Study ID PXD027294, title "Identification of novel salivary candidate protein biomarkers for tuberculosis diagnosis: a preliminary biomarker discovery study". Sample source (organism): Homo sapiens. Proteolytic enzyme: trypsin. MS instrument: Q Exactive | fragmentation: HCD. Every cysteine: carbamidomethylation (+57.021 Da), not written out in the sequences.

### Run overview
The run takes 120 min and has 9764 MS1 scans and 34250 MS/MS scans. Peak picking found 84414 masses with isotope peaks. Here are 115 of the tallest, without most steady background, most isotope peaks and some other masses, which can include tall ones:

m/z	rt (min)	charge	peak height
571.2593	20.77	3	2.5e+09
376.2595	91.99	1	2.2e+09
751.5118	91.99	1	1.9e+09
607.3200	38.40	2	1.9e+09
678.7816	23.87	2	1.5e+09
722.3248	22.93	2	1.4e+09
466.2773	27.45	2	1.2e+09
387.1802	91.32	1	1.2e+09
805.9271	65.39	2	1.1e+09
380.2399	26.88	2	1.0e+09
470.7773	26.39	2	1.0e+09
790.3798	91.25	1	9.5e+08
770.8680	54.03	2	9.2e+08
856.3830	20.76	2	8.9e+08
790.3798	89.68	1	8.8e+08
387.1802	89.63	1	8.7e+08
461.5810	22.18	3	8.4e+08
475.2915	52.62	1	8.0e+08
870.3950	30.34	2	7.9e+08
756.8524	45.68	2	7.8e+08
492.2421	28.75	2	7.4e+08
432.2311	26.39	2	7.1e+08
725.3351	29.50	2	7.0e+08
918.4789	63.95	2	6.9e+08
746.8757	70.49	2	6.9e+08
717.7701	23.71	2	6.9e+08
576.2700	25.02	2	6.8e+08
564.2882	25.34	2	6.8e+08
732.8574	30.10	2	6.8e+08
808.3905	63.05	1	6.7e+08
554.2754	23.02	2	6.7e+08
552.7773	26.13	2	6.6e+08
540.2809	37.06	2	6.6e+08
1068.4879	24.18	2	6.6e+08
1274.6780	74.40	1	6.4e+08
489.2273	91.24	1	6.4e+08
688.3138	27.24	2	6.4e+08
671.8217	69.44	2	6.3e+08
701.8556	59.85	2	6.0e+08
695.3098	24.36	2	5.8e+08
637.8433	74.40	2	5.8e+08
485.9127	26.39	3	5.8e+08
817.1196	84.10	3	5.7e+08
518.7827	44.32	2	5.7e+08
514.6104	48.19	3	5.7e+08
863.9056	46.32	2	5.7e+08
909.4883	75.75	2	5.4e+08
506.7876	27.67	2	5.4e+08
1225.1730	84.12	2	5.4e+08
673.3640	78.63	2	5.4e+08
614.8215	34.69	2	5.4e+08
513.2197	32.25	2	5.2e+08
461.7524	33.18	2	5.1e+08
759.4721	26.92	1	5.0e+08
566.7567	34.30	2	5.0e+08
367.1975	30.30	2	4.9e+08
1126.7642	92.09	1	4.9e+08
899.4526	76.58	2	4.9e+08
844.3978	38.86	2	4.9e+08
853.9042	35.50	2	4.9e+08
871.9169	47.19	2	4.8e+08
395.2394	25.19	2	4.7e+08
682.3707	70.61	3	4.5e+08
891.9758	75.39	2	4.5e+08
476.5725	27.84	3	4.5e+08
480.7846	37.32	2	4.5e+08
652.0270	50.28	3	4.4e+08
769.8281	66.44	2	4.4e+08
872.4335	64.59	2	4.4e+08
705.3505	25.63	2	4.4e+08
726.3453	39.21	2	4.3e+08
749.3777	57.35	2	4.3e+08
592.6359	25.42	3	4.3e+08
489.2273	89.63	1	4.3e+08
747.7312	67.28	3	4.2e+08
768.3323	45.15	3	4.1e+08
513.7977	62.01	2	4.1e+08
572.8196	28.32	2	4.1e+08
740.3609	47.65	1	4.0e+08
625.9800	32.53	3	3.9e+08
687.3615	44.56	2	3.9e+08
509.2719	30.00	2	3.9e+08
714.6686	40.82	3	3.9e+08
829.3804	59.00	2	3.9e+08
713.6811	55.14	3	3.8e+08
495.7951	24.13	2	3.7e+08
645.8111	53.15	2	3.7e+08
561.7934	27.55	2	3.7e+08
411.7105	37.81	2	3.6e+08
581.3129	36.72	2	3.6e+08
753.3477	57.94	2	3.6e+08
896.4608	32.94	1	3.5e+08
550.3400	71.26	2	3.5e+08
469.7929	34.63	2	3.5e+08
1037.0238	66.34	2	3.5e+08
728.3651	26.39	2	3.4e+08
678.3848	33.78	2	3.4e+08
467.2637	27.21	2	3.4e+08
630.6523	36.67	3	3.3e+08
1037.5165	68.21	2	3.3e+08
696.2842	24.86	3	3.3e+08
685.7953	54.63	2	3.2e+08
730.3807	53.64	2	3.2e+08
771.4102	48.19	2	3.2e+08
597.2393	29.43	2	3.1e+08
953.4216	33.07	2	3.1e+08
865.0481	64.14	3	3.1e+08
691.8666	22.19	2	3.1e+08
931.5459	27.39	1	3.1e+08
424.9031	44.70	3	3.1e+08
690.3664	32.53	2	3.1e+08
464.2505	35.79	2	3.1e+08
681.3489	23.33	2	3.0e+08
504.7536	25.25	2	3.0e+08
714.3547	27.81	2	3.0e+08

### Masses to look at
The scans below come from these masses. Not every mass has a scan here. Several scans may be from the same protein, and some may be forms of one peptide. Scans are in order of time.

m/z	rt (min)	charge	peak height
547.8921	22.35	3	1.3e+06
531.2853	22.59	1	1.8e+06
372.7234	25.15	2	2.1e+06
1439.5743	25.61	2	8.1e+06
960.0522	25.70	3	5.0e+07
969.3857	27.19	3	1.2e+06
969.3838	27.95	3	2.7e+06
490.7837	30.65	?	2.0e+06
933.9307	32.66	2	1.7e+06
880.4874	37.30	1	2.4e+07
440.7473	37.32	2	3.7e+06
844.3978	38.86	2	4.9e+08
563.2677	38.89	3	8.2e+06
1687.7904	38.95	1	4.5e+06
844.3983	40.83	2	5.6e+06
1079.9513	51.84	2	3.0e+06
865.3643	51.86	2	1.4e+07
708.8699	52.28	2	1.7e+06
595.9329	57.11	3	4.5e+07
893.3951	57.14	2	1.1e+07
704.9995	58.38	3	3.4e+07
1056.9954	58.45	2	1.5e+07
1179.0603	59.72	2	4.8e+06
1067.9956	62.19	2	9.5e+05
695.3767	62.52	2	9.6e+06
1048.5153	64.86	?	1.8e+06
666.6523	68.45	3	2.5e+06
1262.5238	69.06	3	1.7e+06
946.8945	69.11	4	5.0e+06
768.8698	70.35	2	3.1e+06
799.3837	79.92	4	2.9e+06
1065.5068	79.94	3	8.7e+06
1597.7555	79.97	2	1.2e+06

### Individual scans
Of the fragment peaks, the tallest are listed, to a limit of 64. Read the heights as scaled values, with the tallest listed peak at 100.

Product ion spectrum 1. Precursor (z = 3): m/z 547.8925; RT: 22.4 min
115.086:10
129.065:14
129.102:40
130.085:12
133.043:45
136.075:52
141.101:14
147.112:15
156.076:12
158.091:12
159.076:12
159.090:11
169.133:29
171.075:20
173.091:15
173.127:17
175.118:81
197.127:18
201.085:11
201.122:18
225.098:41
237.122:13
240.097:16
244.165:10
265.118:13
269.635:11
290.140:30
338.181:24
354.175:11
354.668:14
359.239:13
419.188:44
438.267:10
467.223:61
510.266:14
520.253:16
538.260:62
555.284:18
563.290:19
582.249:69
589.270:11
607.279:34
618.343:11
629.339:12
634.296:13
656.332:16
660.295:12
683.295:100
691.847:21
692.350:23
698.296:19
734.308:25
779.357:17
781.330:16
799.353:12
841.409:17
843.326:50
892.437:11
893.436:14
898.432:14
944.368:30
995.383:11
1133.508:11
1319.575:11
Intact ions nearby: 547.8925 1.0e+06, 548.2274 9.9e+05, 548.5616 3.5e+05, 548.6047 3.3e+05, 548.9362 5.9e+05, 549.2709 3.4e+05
Rank 1: HSLEACTCTYEDR
Match confidence: high, 99%
Source protein: Mucin-5B (MUC5B, Q9HC84)
Identified fragments:
y1+: 175.118
y2+: 290.140
y3+: 419.188
y4+: 582.249
y5+: 683.295
y6+: 843.326
y7+: 944.368
b2+: 225.098
b3+: 338.181
b4+: 467.223
b5+: 538.260
b5++: 269.635
b6+: 698.296
y1-NH3+: 158.091
b5-H2O+: 520.253
b7-H2O+: 781.330
a5+: 510.266
internal EA-CO: 173.091
internal SL-CO: 173.127
internal EA: 201.085
internal SL: 201.122
internal TY-CO: 237.122
internal TY: 265.118
immonium C(cam): 133.043
immonium Y: 136.075

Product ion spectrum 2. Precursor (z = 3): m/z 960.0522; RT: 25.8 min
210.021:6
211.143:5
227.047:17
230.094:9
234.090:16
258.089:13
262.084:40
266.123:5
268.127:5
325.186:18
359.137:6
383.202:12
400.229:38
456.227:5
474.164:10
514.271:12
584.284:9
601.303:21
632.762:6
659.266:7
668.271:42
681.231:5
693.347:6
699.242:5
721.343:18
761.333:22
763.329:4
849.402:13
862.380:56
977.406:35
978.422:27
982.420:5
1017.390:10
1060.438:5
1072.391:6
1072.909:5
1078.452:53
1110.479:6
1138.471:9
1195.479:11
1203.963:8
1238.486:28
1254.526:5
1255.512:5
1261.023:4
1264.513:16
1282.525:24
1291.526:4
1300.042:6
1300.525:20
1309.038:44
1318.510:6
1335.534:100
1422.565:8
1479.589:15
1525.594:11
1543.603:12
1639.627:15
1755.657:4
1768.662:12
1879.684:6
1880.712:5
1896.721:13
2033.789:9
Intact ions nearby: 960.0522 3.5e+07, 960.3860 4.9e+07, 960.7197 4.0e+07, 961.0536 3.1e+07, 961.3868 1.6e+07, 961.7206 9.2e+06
Rank 1: TCPLNMQHQECGSPCTDTCSNPQR
Match confidence: high, 99%
Source protein: Mucin-5B (MUC5B, Q9HC84)
Identified fragments:
y3+: 400.229
y4+: 514.271
y5+: 601.303
y6+: 761.333
y7+: 862.380
y8+: 977.406
y9+: 1078.452
y10+: 1238.486
y11+: 1335.534
y11++: 668.271
y12+: 1422.565
y13+: 1479.589
y14+: 1639.627
y15+: 1768.662
y16+: 1896.721
y17+: 2033.789
y17++: 1017.390
y20++: 1203.963
y22++: 1309.038
b2+: 262.084
b3+: 359.137
b8+: 982.420
b9+: 1110.479
b13+: 1543.603
y3-NH3+: 383.202
y9-H2O+: 1060.438
y11-NH3+: 1318.510
y11-H2O++: 659.266
y16-NH3+: 1879.684
y18-NH3++: 1072.909
y22-NH3++: 1300.525
b13-H2O+: 1525.594
a2+: 234.090
internal PL: 211.143
internal CP-CO: 230.094
internal CP: 258.089
internal QH: 266.123
internal PLN: 325.186
internal PLNM: 456.227
internal PCTD: 474.164
internal PLNMQ: 584.284
internal PLNMQH: 721.343

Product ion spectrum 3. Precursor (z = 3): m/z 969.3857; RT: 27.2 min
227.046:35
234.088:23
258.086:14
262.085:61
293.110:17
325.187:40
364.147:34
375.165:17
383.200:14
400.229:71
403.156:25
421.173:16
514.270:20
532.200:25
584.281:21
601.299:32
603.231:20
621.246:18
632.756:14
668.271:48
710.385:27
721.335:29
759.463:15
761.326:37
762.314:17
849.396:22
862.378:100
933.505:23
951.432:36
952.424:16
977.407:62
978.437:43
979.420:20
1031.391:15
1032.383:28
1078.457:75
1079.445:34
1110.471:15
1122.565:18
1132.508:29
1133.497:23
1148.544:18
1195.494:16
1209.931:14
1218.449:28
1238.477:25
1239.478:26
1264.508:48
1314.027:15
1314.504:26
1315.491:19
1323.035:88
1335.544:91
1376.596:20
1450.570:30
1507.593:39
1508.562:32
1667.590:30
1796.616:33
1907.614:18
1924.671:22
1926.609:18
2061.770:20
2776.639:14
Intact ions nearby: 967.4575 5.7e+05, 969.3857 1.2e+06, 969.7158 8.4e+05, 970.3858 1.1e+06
Against scan 2, the neutral mass is about 28.00 Da heavier. Recurring here: that scan's y5+, y6+, y7+, y8+, y9+, y10+, y11+ and y11++. Moved by the same mass, divided by the ion's charge: scan 2's y12+ to 1450.570, y13+ to 1507.593, y17+ to 2061.770, y17++ to 1031.391, y22++ to 1323.035.
Rank 1: TCPLNMQHQECGS[Formyl]PCTDTCSNPQR
Match confidence: fairly high, 90%
Source protein: Mucin-5B (MUC5B, Q9HC84)
Identified fragments:
y3+: 400.229
y4+: 514.270
y5+: 601.299
y6+: 761.326
y7+: 862.378
y8+: 977.407
y9+: 1078.457
y10+: 1238.477
y11+: 1335.544
y11++: 668.271
y12+: 1450.570
y13+: 1507.593
y14+: 1667.590
y17+: 2061.770
y17++: 1031.391
y22++: 1323.035
b2+: 262.085
b9+: 1110.471
y3-NH3+: 383.200
y5-NH3+: 584.281
y22-H2O++: 1314.027
y22-NH3++: 1314.504
a2+: 234.088
internal PLN: 325.187
y10+ isotope: 1239.478

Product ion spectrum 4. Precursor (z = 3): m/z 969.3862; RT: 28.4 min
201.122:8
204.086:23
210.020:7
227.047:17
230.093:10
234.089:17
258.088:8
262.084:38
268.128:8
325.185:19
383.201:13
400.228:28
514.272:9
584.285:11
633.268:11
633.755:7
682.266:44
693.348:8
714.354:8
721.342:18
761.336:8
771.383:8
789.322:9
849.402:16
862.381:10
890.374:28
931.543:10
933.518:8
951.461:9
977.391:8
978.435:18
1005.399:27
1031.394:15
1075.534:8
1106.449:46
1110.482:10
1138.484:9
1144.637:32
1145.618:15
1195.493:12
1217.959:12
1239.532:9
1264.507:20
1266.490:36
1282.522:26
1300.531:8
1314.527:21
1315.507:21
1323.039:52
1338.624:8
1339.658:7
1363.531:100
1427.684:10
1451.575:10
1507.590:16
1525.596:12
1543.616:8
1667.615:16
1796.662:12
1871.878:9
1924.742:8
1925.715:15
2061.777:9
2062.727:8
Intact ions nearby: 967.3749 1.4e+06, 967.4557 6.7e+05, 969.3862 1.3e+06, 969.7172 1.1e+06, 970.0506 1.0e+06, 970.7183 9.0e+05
The same precursor as scan 3. A modification may sit on another residue here, which would move the fragments between the two sites. Recurring here: that scan's y3+, y4+, y6+, y13+, y14+, y17+, y17++ and y22++.
Rank 1: TCPLNMQHQECGSPCTDT[Formyl]CSNPQR
Match confidence: medium, 65%
Could also be: TCPLNMQHQECGSPCTDTCS[Formyl]NPQR (very low, 20%)
Localization is not certain.
Source protein: Mucin-5B (MUC5B, Q9HC84)
Identified fragments under the best match:
y3+: 400.228
y4+: 514.272
y6+: 761.336
y7+: 890.374
y8+: 1005.399
y9+: 1106.449
y10+: 1266.490
y10++: 633.755
y11+: 1363.531
y11++: 682.266
y13+: 1507.590
y14+: 1667.615
y15+: 1796.662
y16+: 1924.742
y17+: 2061.777
y17++: 1031.394
y20++: 1217.959
y22++: 1323.039
b2+: 262.084
b9+: 1110.482
b10+: 1239.532
b13+: 1543.616
y3-NH3+: 383.201
y5-NH3+: 584.285
y22-NH3++: 1314.527
b13-H2O+: 1525.596
a2+: 234.089
internal CP-CO: 230.093
internal CP: 258.088
internal PLN: 325.185
internal PLNMQH: 721.342

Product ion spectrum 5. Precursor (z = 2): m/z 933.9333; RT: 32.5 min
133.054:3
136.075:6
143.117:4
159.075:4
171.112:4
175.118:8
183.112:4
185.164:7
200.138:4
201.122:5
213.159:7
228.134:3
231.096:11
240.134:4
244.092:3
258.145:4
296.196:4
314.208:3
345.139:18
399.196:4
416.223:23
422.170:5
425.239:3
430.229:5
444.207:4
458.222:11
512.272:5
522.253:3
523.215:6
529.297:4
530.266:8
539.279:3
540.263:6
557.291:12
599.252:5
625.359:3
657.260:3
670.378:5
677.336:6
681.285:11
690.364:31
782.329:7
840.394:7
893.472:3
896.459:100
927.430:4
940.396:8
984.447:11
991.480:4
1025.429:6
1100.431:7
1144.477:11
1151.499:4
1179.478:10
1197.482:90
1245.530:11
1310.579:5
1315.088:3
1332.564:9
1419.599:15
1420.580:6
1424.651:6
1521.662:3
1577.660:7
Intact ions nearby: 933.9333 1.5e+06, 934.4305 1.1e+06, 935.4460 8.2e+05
Rank 1: IVTENIPCGTTGTTCS[Formyl]K
Match confidence: fairly high, 85%
Source protein: Mucin-5B (MUC5B, Q9HC84)
Identified fragments:
y3+: 422.170
y4+: 523.215
y6+: 681.285
y7+: 782.329
y9+: 940.396
y10+: 1100.431
y11+: 1197.482
y11++: 599.252
y12+: 1310.579
b2+: 213.159
b3+: 314.208
b5+: 557.291
b6+: 670.378
y11-H2O+: 1179.478
b3-H2O+: 296.196
b4-H2O+: 425.239
b5-H2O+: 539.279
b5-NH3+: 540.263
a2+: 185.164
a5+: 529.297
internal TEN: 345.139
internal VTEN: 444.207
internal TENI: 458.222

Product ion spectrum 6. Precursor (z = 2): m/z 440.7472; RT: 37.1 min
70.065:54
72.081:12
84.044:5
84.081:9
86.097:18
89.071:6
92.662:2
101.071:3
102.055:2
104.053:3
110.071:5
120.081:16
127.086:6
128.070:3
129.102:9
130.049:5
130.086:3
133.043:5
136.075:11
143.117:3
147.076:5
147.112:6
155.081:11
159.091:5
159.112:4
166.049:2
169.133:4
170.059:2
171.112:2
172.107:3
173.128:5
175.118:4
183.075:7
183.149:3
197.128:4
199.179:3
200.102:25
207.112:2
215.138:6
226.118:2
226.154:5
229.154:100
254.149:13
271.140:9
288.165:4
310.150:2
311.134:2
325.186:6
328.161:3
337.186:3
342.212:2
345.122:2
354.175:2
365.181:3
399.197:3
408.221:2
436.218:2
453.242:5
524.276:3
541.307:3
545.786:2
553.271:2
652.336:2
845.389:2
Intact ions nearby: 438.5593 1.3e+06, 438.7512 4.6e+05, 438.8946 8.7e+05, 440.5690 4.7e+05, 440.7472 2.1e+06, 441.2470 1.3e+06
Rank 1: AQAQPGVPL
Match confidence: fairly high, 95%
Source protein: Mucin-5B (MUC5B, Q9HC84)
Identified fragments:
y2+: 229.154
b2+: 200.102
b3+: 271.140
b4+: 399.197
b6+: 553.271
b7+: 652.336
b2-NH3+: 183.075
a2+: 172.107
internal PG-CO: 127.086
internal PG: 155.081
internal VP-CO: 169.133
internal VP: 197.128
internal QP: 226.118
internal PGV: 254.149
internal QAQ: 328.161
internal AQPG: 354.175
immonium P: 70.065
immonium V: 72.081
immonium Q-NH3: 84.044
immonium L/I: 86.097
immonium Q: 101.071

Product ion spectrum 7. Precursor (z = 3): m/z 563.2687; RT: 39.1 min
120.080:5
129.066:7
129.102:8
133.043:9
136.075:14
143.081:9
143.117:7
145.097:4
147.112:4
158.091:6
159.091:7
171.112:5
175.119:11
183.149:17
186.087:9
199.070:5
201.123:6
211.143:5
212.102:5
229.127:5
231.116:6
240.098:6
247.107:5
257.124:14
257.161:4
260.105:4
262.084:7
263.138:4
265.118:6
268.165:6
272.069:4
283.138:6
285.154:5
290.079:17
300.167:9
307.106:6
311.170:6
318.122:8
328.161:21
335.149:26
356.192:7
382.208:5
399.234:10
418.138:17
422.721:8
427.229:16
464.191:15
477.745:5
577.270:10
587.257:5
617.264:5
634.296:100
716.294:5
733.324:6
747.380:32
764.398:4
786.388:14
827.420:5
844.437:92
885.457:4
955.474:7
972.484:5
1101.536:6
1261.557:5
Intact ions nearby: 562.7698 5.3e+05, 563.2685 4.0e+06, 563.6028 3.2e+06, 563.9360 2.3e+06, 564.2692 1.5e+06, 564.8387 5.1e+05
Rank 1: AAGGAVCEQPLGLECR
Match confidence: high, 99%
Source protein: Mucin-5B (MUC5B, Q9HC84)
Identified fragments:
y1+: 175.119
y2+: 335.149
y3+: 464.191
y4+: 577.270
y5+: 634.296
y6+: 747.380
y7+: 844.437
y7++: 422.721
y8+: 972.484
y9+: 1101.536
y10+: 1261.557
b2+: 143.081
b4+: 257.124
b5+: 328.161
b6+: 427.229
b7+: 587.257
b8+: 716.294
y1-NH3+: 158.091
y2-NH3+: 318.122
y5-NH3+: 617.264
y8-H2O++: 477.745
a4+: 229.127
a5+: 300.167
a6+: 399.234
internal AG: 129.066
internal AV-CO: 143.117
internal AV: 171.112
internal PL-CO: 183.149
internal AGG: 186.087
internal PL: 211.143
internal VC: 260.105
internal CE-CO: 262.084
internal PLG: 268.165
internal CE-H2O: 272.069
internal GGAV: 285.154
internal CE: 290.079
internal CEQ: 418.138
immonium C(cam): 133.043

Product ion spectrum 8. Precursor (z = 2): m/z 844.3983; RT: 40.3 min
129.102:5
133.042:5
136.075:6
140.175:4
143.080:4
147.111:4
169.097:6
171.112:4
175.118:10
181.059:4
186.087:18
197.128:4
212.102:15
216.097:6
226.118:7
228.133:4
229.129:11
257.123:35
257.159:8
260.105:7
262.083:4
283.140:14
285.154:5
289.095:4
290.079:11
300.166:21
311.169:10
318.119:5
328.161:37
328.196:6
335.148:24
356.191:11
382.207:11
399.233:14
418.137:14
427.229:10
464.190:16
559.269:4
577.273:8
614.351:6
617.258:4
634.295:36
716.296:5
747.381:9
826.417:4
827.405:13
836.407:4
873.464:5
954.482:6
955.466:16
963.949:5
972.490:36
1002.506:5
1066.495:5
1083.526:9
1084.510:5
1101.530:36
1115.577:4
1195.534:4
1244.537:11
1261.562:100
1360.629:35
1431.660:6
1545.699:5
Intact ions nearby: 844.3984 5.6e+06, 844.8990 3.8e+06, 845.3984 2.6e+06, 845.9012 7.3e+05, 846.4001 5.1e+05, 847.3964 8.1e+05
The same neutral mass as scan 7, at another charge. Recurring here: scan 7's y2+, y3+, y4+, y5+, y6+, y8+, y9+ and y10+.
Rank 1: AAGGAVCEQPLGLECR
Match confidence: high, 99%
Source protein: Mucin-5B (MUC5B, Q9HC84)
Identified fragments:
y1+: 175.118
y2+: 335.148
y3+: 464.190
y4+: 577.273
y5+: 634.295
y6+: 747.381
y8+: 972.490
y9+: 1101.530
y10+: 1261.562
y11+: 1360.629
y12+: 1431.660
y14+: 1545.699
b2+: 143.080
b4+: 257.123
b5+: 328.161
b6+: 427.229
b8+: 716.296
y2-NH3+: 318.119
y4-H2O+: 559.269
y7-H2O+: 826.417
y7-NH3+: 827.405
y8-H2O+: 954.482
y8-NH3+: 955.466
y9-H2O+: 1083.526
y9-NH3+: 1084.510
y10-NH3+: 1244.537
a4+: 229.129
a5+: 300.166
a6+: 399.233
internal AV: 171.112
internal AGG: 186.087
internal QP: 226.118
internal GAV: 228.133
internal VC: 260.105
internal CE-CO: 262.083
internal GGAV: 285.154
internal CE: 290.079
internal CEQ: 418.137
immonium C(cam): 133.042

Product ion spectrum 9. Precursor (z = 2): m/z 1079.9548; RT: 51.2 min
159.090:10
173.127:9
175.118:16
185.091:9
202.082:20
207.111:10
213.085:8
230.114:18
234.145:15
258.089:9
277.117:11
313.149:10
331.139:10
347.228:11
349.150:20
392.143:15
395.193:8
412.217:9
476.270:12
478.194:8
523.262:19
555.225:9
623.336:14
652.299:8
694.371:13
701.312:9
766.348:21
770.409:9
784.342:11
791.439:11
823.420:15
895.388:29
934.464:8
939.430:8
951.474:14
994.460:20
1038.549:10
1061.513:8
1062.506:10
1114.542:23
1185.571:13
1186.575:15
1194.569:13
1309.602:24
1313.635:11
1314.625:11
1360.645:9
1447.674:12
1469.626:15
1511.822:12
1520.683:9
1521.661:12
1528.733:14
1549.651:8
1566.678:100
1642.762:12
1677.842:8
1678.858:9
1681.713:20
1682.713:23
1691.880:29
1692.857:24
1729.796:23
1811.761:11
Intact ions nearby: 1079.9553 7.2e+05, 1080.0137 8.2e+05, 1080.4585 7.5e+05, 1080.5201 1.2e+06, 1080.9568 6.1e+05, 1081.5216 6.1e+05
Rank 1: NSFEDPCS[Formyl]LSVENENYAR
Match confidence: fairly high, 85%
Source protein: Mucin-5B (MUC5B, Q9HC84)
Identified fragments:
y1+: 175.118
y4+: 523.262
y5+: 652.299
y6+: 766.348
y7+: 895.388
y8+: 994.460
y10+: 1194.569
y11+: 1309.602
y12+: 1469.626
y13+: 1566.678
y14+: 1681.713
b2+: 202.082
b3+: 349.150
b4+: 478.194
y13-NH3+: 1549.651
b3-H2O+: 331.139
internal FED: 392.143
y14+ isotope: 1682.713

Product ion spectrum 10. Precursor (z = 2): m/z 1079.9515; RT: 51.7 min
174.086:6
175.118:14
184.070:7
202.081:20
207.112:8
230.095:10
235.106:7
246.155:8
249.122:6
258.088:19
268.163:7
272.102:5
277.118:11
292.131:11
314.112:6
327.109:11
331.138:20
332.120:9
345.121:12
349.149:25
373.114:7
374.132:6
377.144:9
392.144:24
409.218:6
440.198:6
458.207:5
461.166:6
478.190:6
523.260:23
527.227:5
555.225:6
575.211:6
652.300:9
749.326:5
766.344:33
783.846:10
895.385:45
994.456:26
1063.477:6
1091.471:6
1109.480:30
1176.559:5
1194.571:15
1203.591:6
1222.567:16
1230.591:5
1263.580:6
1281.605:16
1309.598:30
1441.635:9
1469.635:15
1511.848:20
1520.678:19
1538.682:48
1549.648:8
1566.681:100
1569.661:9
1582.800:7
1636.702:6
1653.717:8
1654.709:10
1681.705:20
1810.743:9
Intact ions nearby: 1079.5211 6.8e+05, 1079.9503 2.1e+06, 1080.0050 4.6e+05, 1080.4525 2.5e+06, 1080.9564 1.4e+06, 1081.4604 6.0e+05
The same precursor as scan 9. A modification may sit on another residue here, which would move the fragments between the two sites. Recurring here: scan 9's y5+, y6+, y7+, y8+, y11+, y12+, y13+ and y14+.
Rank 1: NSFEDPCSLS[Formyl]VENENYAR
Match confidence: fairly high, 90%
Source protein: Mucin-5B (MUC5B, Q9HC84)
Identified fragments:
y1+: 175.118
y2+: 246.155
y3+: 409.218
y4+: 523.260
y5+: 652.300
y6+: 766.344
y7+: 895.385
y8+: 994.456
y9+: 1109.480
y10+: 1222.567
y11+: 1309.598
y12+: 1469.635
y13+: 1566.681
y13++: 783.846
y14+: 1681.705
y15+: 1810.743
b2+: 202.081
b3+: 349.149
b4+: 478.190
y9-H2O+: 1091.471
y13-NH3+: 1549.648
b2-H2O+: 184.070
b3-H2O+: 331.138
b3-NH3+: 332.120
b4-NH3+: 461.166
b5-H2O+: 575.211
a2+: 174.086
internal SF-CO: 207.112
internal PC-CO: 230.095
internal SF: 235.106
internal FE-CO: 249.122
internal PC: 258.088
internal FE: 277.118
internal PCS-H2O: 327.109
internal PCS: 345.121
internal DPC: 373.114
internal FED-H2O: 374.132
internal FED: 392.144
internal PCSL: 458.207

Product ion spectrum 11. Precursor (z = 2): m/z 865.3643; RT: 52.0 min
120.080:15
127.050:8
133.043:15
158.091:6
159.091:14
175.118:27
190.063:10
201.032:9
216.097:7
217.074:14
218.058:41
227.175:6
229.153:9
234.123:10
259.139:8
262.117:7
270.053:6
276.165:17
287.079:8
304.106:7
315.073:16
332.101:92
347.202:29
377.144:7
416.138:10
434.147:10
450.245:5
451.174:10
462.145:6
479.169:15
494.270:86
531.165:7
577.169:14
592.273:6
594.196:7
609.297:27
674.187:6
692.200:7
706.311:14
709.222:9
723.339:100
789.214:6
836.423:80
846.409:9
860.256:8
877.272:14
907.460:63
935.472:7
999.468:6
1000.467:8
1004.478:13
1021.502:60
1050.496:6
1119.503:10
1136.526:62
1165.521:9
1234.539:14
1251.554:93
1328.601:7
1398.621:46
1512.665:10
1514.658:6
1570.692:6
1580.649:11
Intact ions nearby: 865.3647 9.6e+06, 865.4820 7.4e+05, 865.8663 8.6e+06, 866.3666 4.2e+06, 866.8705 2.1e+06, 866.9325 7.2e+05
Rank 1: CGNFDDNAINDFATR
Match confidence: high, 99%
Source protein: Mucin-5B (MUC5B, Q9HC84)
Identified fragments:
y1+: 175.118
y2+: 276.165
y3+: 347.202
y4+: 494.270
y5+: 609.297
y6+: 723.339
y7+: 836.423
y8+: 907.460
y9+: 1021.502
y10+: 1136.526
y11+: 1251.554
y12+: 1398.621
y13+: 1512.665
b2+: 218.058
b3+: 332.101
b4+: 479.169
b5+: 594.196
b6+: 709.222
y1-NH3+: 158.091
y2-NH3+: 259.139
y5-NH3+: 592.273
y6-NH3+: 706.311
y9-NH3+: 1004.478
y10-NH3+: 1119.503
y11-NH3+: 1234.539
b3-NH3+: 315.073
b4-NH3+: 462.145
b5-NH3+: 577.169
b6-NH3+: 692.200
b8-NH3+: 877.272
a1+: 133.043
a2+: 190.063
a3+: 304.106
a4+: 451.174
internal NF-CO: 234.123
internal NF: 262.117
internal NFD: 377.144
internal DDNA: 416.138
immonium F: 120.080

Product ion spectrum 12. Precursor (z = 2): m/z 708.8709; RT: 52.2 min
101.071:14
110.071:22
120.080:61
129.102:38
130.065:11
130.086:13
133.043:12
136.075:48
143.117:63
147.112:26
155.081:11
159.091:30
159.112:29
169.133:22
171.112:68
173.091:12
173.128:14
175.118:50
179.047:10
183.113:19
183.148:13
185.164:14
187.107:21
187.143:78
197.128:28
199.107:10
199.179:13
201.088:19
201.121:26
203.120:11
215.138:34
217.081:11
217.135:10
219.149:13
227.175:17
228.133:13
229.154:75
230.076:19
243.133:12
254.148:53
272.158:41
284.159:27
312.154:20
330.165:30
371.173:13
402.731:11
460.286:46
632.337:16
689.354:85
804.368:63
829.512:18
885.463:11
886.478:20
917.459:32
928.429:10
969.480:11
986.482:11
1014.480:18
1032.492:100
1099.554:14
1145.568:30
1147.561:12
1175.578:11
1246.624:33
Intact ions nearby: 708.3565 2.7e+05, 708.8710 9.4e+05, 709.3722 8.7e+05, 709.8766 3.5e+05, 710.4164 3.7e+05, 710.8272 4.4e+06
Rank 1: AVTLS[Formyl]LDGGDTAIR
Match confidence: fairly high, 90%
Source protein: Mucin-5B (MUC5B, Q9HC84)
Identified fragments:
y1+: 175.118
y4+: 460.286
y6+: 632.337
y7+: 689.354
y9+: 917.459
y10+: 1032.492
y11+: 1145.568
y12+: 1246.624
b2+: 171.112
b3+: 272.158
y10-H2O+: 1014.480
b3-H2O+: 254.148
a2+: 143.117
internal DGG: 230.076
internal TLS[Formyl]-H2O: 312.154
internal TLS[Formyl]: 330.165

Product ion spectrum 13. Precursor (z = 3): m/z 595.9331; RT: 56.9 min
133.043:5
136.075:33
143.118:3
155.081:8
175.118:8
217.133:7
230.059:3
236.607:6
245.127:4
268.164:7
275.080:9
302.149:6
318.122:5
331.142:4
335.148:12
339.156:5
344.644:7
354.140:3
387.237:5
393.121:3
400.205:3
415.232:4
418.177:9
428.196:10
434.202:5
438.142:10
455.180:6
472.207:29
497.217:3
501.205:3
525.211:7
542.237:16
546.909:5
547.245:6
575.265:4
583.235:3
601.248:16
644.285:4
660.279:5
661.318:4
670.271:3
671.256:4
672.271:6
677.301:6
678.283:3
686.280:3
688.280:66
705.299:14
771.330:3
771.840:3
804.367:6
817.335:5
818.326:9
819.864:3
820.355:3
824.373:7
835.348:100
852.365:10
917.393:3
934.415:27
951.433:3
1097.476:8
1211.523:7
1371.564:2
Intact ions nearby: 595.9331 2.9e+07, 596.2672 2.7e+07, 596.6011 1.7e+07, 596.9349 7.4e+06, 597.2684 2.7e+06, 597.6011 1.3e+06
Rank 1: FPGLCNYVFSEHCR
Match confidence: high, 99%
Source protein: Mucin-5B (MUC5B, Q9HC84)
Identified fragments:
y1+: 175.118
y2+: 335.148
y3+: 472.207
y3++: 236.607
y4+: 601.248
y5+: 688.280
y5++: 344.644
y6+: 835.348
y6++: 418.177
y7+: 934.415
y8+: 1097.476
y9+: 1211.523
y10++: 686.280
y12++: 771.330
y13++: 819.864
y13+++: 546.909
b2+: 245.127
b3+: 302.149
b4+: 415.232
b5+: 575.265
b7+: 852.365
b8+: 951.433
y2-NH3+: 318.122
y3-NH3+: 455.180
y4-H2O+: 583.235
y5-H2O+: 670.271
y5-NH3+: 671.256
y6-H2O+: 817.335
y6-NH3+: 818.326
y7-NH3+: 917.393
a2+: 217.133
a4+: 387.237
a7+: 824.373
internal PG: 155.081
internal PGL: 268.164
internal CN: 275.080
internal GLC: 331.142
internal SEH: 354.140
internal PGLC: 428.196
internal CNY: 438.142
internal FSEH: 501.205
internal PGLCN: 542.237
internal PGLCNY: 705.299
immonium C(cam): 133.043
immonium Y: 136.075
y13+++ isotope: 547.245

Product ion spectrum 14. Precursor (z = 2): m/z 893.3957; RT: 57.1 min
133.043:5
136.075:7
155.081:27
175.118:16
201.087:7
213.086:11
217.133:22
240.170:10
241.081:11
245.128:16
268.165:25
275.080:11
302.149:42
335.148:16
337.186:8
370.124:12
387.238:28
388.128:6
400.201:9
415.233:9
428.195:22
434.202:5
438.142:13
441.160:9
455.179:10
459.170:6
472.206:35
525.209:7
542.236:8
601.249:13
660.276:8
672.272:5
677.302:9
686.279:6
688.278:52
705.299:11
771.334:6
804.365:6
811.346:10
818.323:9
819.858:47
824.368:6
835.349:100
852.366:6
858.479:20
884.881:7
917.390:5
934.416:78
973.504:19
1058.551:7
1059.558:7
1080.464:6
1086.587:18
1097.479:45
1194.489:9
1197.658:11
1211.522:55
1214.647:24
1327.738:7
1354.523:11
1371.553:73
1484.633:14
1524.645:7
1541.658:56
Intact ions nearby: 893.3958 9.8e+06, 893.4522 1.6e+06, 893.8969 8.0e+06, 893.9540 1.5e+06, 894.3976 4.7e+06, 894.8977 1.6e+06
The same neutral mass as scan 13, in a different charge state and at about the same time. The peaks in common include scan 13's y5+, y6+, y7+, y8+, y9+, y10++, y12++ and y13++.
Rank 1: FPGLCNYVFSEHCR
Match confidence: high, 99%
Source protein: Mucin-5B (MUC5B, Q9HC84)
Identified fragments:
y1+: 175.118
y2+: 335.148
y3+: 472.206
y4+: 601.249
y5+: 688.278
y6+: 835.349
y7+: 934.416
y8+: 1097.479
y9+: 1211.522
y10+: 1371.553
y10++: 686.279
y11+: 1484.633
y12+: 1541.658
y12++: 771.334
y13++: 819.858
b2+: 245.128
b3+: 302.149
b4+: 415.233
b7+: 852.366
y3-NH3+: 455.179
y6-NH3+: 818.323
y7-NH3+: 917.390
y9-NH3+: 1194.489
y10-NH3+: 1354.523
y13-NH3++: 811.346
b6-NH3+: 672.272
a2+: 217.133
a4+: 387.238
a7+: 824.368
precursor-NH3++: 884.881
internal PG: 155.081
internal PGL: 268.165
internal CN: 275.080
internal PGLC: 428.195
internal CNY: 438.142
internal PGLCN: 542.236
internal PGLCNY: 705.299
immonium C(cam): 133.043
immonium Y: 136.075

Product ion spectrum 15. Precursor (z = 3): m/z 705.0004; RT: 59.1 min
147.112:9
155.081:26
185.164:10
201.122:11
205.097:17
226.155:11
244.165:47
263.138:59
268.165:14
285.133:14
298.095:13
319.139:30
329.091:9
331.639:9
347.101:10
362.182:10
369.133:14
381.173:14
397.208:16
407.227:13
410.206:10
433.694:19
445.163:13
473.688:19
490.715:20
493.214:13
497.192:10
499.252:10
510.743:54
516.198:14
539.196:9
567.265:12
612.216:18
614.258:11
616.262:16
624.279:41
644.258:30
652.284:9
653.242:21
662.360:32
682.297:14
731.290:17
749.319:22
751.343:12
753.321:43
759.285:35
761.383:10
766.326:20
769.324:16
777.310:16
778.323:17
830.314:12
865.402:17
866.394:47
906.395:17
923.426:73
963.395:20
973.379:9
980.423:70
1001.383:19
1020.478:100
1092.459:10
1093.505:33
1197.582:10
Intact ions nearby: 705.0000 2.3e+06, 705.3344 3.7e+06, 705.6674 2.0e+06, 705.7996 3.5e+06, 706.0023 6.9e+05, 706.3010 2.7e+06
Rank 1: NPSGHCLVDLPGLEGCYPK
Match confidence: high, 99%
Source protein: Mucin-5B (MUC5B, Q9HC84)
Identified fragments:
y1+: 147.112
y2+: 244.165
y3+: 407.227
y5+: 624.279
y6+: 753.321
y8+: 923.426
y9+: 1020.478
y9++: 510.743
b5+: 493.214
b6+: 653.242
b7+: 766.326
b8+: 865.402
b9+: 980.423
b9++: 490.715
b10+: 1093.505
y2-H2O+: 226.155
y8-NH3+: 906.395
b9-NH3+: 963.395
internal PG: 155.081
internal LPG: 268.165
internal HC: 298.095
internal EGC-H2O: 329.091
internal EGC: 347.101
internal PGLE: 397.208
internal PGLEGC: 614.258
internal PSGHCL: 652.284

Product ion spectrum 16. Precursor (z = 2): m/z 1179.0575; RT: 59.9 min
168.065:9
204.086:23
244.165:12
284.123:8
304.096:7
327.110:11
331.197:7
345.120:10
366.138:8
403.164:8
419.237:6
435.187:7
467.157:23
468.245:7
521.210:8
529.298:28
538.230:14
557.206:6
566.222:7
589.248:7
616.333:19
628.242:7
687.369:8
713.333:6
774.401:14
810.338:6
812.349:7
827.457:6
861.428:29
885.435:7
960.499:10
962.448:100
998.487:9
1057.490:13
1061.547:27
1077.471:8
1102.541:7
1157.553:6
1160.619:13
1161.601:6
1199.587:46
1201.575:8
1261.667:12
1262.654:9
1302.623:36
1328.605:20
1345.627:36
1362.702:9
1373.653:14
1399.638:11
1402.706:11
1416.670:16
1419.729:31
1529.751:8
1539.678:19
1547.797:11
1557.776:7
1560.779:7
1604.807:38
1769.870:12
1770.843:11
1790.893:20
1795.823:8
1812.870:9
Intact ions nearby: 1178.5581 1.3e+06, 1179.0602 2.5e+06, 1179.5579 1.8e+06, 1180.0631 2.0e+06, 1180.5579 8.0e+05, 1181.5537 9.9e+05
Rank 1: not identified

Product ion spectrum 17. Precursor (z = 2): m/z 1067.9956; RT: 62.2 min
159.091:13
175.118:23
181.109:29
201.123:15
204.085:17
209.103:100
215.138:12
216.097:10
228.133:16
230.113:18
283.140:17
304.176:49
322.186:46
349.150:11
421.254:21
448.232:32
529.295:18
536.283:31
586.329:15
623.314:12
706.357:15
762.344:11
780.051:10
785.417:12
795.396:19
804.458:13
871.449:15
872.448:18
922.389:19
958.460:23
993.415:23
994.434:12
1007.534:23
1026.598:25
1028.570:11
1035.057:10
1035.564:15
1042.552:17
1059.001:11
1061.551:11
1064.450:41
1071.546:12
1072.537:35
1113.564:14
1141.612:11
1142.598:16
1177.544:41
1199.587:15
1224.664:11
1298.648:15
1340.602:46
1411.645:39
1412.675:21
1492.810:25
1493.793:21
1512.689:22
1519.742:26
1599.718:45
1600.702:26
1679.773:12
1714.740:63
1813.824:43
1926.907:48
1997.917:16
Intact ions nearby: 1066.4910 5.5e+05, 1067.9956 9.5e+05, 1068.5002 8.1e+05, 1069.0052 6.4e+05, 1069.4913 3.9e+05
Rank 1: HALVDSTAYLAACAQDLCR
Match confidence: fairly high, 90%
Source protein: Mucin-5B (MUC5B, Q9HC84)
Identified fragments:
y1+: 175.118
y3+: 448.232
y6+: 762.344
y7+: 922.389
y8+: 993.415
y9+: 1064.450
y10+: 1177.544
y11+: 1340.602
y12+: 1411.645
y13+: 1512.689
y14+: 1599.718
y15+: 1714.740
y16+: 1813.824
y17+: 1926.907
y18+: 1997.917
b2+: 209.103
b3+: 322.186
b4+: 421.254
b5+: 536.283
b6+: 623.314
b8+: 795.396
b9+: 958.460
b10+: 1071.546
b11+: 1142.598
b3-H2O+: 304.176
b7-H2O+: 706.357
a2+: 181.109
precursor-H2O++: 1059.001

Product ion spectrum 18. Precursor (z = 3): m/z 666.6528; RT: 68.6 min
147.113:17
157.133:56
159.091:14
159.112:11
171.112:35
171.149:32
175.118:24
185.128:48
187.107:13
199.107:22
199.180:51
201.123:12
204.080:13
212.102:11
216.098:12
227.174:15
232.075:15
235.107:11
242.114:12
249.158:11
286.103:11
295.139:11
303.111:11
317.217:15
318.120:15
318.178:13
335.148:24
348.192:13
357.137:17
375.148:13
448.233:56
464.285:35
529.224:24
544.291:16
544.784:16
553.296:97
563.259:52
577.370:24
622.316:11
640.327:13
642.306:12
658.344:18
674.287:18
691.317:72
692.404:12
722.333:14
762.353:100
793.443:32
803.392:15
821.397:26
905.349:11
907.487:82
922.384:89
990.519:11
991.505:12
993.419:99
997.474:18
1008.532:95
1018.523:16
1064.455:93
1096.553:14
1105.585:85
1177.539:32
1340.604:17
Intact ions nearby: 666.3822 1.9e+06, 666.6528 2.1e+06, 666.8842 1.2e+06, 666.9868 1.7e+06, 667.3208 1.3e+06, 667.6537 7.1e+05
Compared with scan 17, the neutral mass is about 137.04 Da lighter. Recurring here: scan 17's y1+, y3+, y6+, y7+, y8+, y9+, y10+ and y11+. Shifted by that mass: scan 17's b8+ to 658.344 (b7+ here).
Rank 1: ALVDSTAYLAACAQDLCR
Match confidence: high, 99%
Source protein: Mucin-5B (MUC5B, Q9HC84)
Identified fragments:
y1+: 175.118
y2+: 335.148
y3+: 448.233
y4+: 563.259
y5+: 691.317
y6+: 762.353
y7+: 922.384
y8+: 993.419
y9+: 1064.455
y10+: 1177.539
y11+: 1340.604
b2+: 185.128
b7+: 658.344
b8+: 821.397
y2-NH3+: 318.120
y5-NH3+: 674.287
y7-NH3+: 905.349
b7-H2O+: 640.327
b8-H2O+: 803.392
a2+: 157.133
internal AC-CO: 204.080
internal AC: 232.075
internal AY: 235.107
internal AAC: 303.111
internal AYL: 348.192
internal DSTA: 375.148

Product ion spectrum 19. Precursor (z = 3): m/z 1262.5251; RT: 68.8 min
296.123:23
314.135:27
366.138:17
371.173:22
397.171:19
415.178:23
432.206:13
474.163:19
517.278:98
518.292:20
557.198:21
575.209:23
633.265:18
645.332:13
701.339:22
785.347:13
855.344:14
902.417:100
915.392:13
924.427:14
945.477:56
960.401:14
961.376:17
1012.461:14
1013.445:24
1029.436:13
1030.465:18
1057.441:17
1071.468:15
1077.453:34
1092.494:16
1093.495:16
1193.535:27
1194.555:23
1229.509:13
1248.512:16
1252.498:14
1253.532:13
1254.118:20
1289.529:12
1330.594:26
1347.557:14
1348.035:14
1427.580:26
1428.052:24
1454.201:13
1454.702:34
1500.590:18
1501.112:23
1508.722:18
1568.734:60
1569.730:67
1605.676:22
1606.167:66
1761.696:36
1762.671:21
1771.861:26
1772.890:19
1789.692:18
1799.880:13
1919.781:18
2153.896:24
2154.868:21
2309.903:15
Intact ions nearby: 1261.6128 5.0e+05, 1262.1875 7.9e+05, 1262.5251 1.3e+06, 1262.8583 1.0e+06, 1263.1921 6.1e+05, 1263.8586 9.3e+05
Rank 1: TPDTCPLFCDFYNPHGGCEWHYQPCGAPCLK selected as M+1
Match confidence: fairly high, 90%
Source protein: Mucin-5B (MUC5B, Q9HC84)
Identified fragments:
y4+: 517.278
y6+: 645.332
y8+: 902.417
y9+: 1030.465
y10+: 1193.535
y11+: 1330.594
y16+: 1919.781
y16++: 960.401
y18+: 2153.896
y18++: 1077.453
y21++: 1289.529
y24++: 1500.590
y26++: 1605.676
b3+: 314.135
b4+: 415.178
b5+: 575.209
b7+: 785.347
y9-NH3+: 1013.445
b3-H2O+: 296.123
b4-H2O+: 397.171
b5-H2O+: 557.198
internal CPL: 371.173
internal PDTC: 474.163
internal PLFCD: 633.265
y26++ isotope: 1606.167

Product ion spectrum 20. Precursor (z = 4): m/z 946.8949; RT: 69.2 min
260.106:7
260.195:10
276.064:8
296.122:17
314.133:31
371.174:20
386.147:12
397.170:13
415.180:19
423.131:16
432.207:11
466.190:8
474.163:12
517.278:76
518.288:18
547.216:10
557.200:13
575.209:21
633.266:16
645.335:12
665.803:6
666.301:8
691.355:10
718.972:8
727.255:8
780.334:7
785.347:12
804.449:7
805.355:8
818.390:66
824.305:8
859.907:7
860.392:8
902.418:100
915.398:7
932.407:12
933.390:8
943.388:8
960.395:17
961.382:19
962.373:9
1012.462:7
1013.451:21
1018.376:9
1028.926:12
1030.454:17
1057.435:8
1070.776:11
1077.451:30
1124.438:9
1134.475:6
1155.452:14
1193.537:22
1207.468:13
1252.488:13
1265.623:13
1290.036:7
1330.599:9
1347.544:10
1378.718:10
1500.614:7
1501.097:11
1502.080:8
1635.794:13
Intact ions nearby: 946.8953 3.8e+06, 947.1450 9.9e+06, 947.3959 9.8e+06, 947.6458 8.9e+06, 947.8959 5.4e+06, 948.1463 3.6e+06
Rank 1: TPDTCPLFCDFYNPHGGCEWHYQPCGAPCLK
Match confidence: high, 99%
Source protein: Mucin-5B (MUC5B, Q9HC84)
Identified fragments:
y2+: 260.195
y4+: 517.278
y6+: 645.335
y8+: 902.418
y10+: 1193.537
y11+: 1330.599
y11++: 665.803
y16++: 960.395
y17++: 1028.926
y18++: 1077.451
y19++: 1134.475
y24++: 1500.614
y26+++: 1070.776
b3+: 314.133
b4+: 415.180
b5+: 575.209
b7+: 785.347
b8+: 932.407
b10+: 1207.468
y9-NH3+: 1013.451
b3-H2O+: 296.122
b4-H2O+: 397.170
b5-H2O+: 557.200
a5+: 547.216
internal CD: 276.064
internal CPL: 371.174
internal QPC: 386.147
internal FCD: 423.131
internal PDTC: 474.163
internal PLFCD: 633.266
internal PLFCDF: 780.334
y11++ isotope: 666.301

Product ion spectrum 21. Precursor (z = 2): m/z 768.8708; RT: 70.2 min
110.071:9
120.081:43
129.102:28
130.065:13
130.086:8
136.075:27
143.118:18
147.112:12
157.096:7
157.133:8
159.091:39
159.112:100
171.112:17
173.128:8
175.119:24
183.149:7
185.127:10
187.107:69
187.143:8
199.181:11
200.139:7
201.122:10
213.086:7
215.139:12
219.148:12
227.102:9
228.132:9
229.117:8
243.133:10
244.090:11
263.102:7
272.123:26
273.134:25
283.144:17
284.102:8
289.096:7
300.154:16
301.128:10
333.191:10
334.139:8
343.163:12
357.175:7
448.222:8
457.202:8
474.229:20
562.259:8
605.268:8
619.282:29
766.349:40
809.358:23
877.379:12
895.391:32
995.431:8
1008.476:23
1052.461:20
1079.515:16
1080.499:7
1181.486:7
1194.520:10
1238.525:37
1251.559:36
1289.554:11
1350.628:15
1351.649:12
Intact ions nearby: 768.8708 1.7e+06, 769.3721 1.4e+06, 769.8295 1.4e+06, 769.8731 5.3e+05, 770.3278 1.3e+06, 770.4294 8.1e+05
Rank 1: SVVGDALEFGNS[Formyl]WK
Match confidence: fairly high, 90%
Source protein: Mucin-5B (MUC5B, Q9HC84)
Identified fragments:
y1+: 147.112
y2+: 333.191
y3+: 448.222
y4+: 562.259
y5+: 619.282
y6+: 766.349
y7+: 895.391
y8+: 1008.476
y9+: 1079.515
y11+: 1251.559
y12+: 1350.628
b2+: 187.107
y1-H2O+: 129.102
y1-NH3+: 130.086
y7-H2O+: 877.379
a2+: 159.112
internal VG: 157.096
internal AL-CO: 157.133
internal AL: 185.127
internal LE-CO: 215.139
internal LE: 243.133
internal VGD: 272.123
internal DAL: 300.154
internal EFG: 334.139
internal GDAL: 357.175
immonium F: 120.081
immonium W: 159.091

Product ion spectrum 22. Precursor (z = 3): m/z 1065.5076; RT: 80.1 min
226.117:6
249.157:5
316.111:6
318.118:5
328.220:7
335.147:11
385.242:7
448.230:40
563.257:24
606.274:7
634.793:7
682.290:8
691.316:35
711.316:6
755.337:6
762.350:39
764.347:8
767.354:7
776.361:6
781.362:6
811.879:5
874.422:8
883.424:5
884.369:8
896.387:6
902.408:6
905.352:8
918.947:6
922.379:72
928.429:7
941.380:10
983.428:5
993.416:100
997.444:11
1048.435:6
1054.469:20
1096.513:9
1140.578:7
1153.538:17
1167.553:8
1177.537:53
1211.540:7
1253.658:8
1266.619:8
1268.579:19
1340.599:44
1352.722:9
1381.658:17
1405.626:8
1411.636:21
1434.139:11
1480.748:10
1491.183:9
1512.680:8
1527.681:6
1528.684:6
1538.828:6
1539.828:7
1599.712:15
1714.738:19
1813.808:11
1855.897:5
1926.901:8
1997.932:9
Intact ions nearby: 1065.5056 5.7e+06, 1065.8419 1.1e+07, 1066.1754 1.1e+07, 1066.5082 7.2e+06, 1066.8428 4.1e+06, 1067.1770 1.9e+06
Compared with scan 17, the neutral mass is about 1059.52 Da heavier. The peaks in common include that scan's y11+, y12+, y13+, y14+, y15+, y16+, y17+ and y18+. Moved by the same mass: scan 17's b4+ to 1480.748 (b14+ here).
Rank 1: TLLGPAFAECHALVDSTAYLAACAQDLCR
Match confidence: high, 99%
Source protein: Mucin-5B (MUC5B, Q9HC84)
Identified fragments:
y2+: 335.147
y3+: 448.230
y4+: 563.257
y5+: 691.316
y6+: 762.350
y7+: 922.379
y8+: 993.416
y10+: 1177.537
y11+: 1340.599
y12+: 1411.636
y13+: 1512.680
y14+: 1599.712
y15+: 1714.738
y16+: 1813.808
y17+: 1926.901
y18+: 1997.932
y25++: 1405.626
y26++: 1434.139
b3+: 328.220
b4+: 385.242
b14+: 1480.748
y2-NH3+: 318.118
y7-NH3+: 905.352
b17-H2O++: 883.424
b18-H2O++: 918.947
internal GPA: 226.117

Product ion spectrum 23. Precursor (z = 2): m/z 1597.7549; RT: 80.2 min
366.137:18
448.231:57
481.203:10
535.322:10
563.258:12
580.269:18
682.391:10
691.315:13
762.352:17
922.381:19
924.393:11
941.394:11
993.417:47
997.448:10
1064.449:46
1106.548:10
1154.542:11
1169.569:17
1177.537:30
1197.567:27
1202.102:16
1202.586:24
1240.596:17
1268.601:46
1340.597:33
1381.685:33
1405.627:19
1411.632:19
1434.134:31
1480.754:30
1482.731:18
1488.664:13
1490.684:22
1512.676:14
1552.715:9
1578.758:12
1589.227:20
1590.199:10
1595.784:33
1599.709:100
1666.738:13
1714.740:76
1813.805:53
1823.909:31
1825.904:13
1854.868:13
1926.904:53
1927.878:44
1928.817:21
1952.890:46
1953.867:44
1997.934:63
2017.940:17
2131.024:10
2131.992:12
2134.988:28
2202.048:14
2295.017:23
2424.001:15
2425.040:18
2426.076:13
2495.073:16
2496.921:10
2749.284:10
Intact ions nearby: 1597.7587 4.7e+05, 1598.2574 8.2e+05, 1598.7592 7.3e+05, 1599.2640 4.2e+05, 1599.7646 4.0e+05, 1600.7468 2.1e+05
Same neutral mass as scan 22, in a different charge state and at about the same time. Recurring here: scan 22's y13+, y14+, y15+, y16+, y17+, y18+, y25++ and y26++.
Rank 1: TLLGPAFAECHALVDSTAYLAACAQDLCR
Match confidence: high, 99%
Source protein: Mucin-5B (MUC5B, Q9HC84)
Identified fragments:
y3+: 448.231
y4+: 563.258
y5+: 691.315
y6+: 762.352
y7+: 922.381
y8+: 993.417
y9+: 1064.449
y10+: 1177.537
y11+: 1340.597
y12+: 1411.632
y13+: 1512.676
y14+: 1599.709
y15+: 1714.740
y16+: 1813.805
y17+: 1926.904
y18+: 1997.934
y19+: 2134.988
y20+: 2295.017
y22+: 2495.073
y25++: 1405.627
y26++: 1434.134
y27++: 1490.684
b11+: 1197.567
b12+: 1268.601
b13+: 1381.685
b14+: 1480.754
b15+: 1595.784
b19+: 2017.940
b20+: 2131.024
b6-H2O+: 535.322
b7-H2O+: 682.391
a11+: 1169.569
precursor-NH3++: 1589.227

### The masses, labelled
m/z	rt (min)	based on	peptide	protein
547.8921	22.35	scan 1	HSLEACTCTYEDR	MUC5B
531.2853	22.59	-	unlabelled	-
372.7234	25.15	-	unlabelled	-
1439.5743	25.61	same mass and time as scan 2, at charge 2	TCPLNMQHQECGSPCTDTCSNPQR	MUC5B
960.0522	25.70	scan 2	TCPLNMQHQECGSPCTDTCSNPQR	MUC5B
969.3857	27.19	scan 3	TCPLNMQHQECGS[Formyl]PCTDTCSNPQR	MUC5B
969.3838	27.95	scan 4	TCPLNMQHQECGSPCTDT[Formyl]CSNPQR (site uncertain)	MUC5B
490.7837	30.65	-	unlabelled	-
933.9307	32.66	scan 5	IVTENIPCGTTGTTCS[Formyl]K	MUC5B
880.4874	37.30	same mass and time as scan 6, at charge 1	AQAQPGVPL	MUC5B
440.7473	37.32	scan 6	AQAQPGVPL	MUC5B
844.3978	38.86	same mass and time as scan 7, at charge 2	AAGGAVCEQPLGLECR	MUC5B
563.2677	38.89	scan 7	AAGGAVCEQPLGLECR	MUC5B
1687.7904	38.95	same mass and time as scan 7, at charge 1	AAGGAVCEQPLGLECR	MUC5B
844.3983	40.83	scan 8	AAGGAVCEQPLGLECR	MUC5B
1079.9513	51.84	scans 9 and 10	NSFEDPCSLS[Formyl]VENENYAR	MUC5B
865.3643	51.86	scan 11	CGNFDDNAINDFATR	MUC5B
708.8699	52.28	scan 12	AVTLS[Formyl]LDGGDTAIR	MUC5B
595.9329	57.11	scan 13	FPGLCNYVFSEHCR	MUC5B
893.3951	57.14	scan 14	FPGLCNYVFSEHCR	MUC5B
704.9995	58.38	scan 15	NPSGHCLVDLPGLEGCYPK	MUC5B
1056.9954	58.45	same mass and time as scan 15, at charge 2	NPSGHCLVDLPGLEGCYPK	MUC5B
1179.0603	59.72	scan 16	unlabelled	-
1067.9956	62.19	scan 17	HALVDSTAYLAACAQDLCR	MUC5B
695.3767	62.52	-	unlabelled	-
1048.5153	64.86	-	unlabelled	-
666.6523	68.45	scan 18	ALVDSTAYLAACAQDLCR	MUC5B
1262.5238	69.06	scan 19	TPDTCPLFCDFYNPHGGCEWHYQPCGAPCLK selected as M+1	MUC5B
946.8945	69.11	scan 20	TPDTCPLFCDFYNPHGGCEWHYQPCGAPCLK	MUC5B
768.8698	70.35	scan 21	SVVGDALEFGNS[Formyl]WK	MUC5B
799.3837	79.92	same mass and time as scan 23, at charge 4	TLLGPAFAECHALVDSTAYLAACAQDLCR	MUC5B
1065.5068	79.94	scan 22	TLLGPAFAECHALVDSTAYLAACAQDLCR	MUC5B
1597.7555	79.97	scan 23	TLLGPAFAECHALVDSTAYLAACAQDLCR	MUC5B

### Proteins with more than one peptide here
- Scans 1, 2, 3, 4, 5, 6, 7, 8, 9, 10, 11, 12, 13, 14, 15, 17, 18, 19, 20, 21, 22 and 23: 15 peptides of Mucin-5B (MUC5B, Q9HC84). These scans cover residues 95-108, 265-293, 328-351, 480-493, 602-619, 937-953, 1026-1040, 1043-1056, 1147-1177, 1181-1199, 1254-1266 and 2346-2370 of its 5762 residues.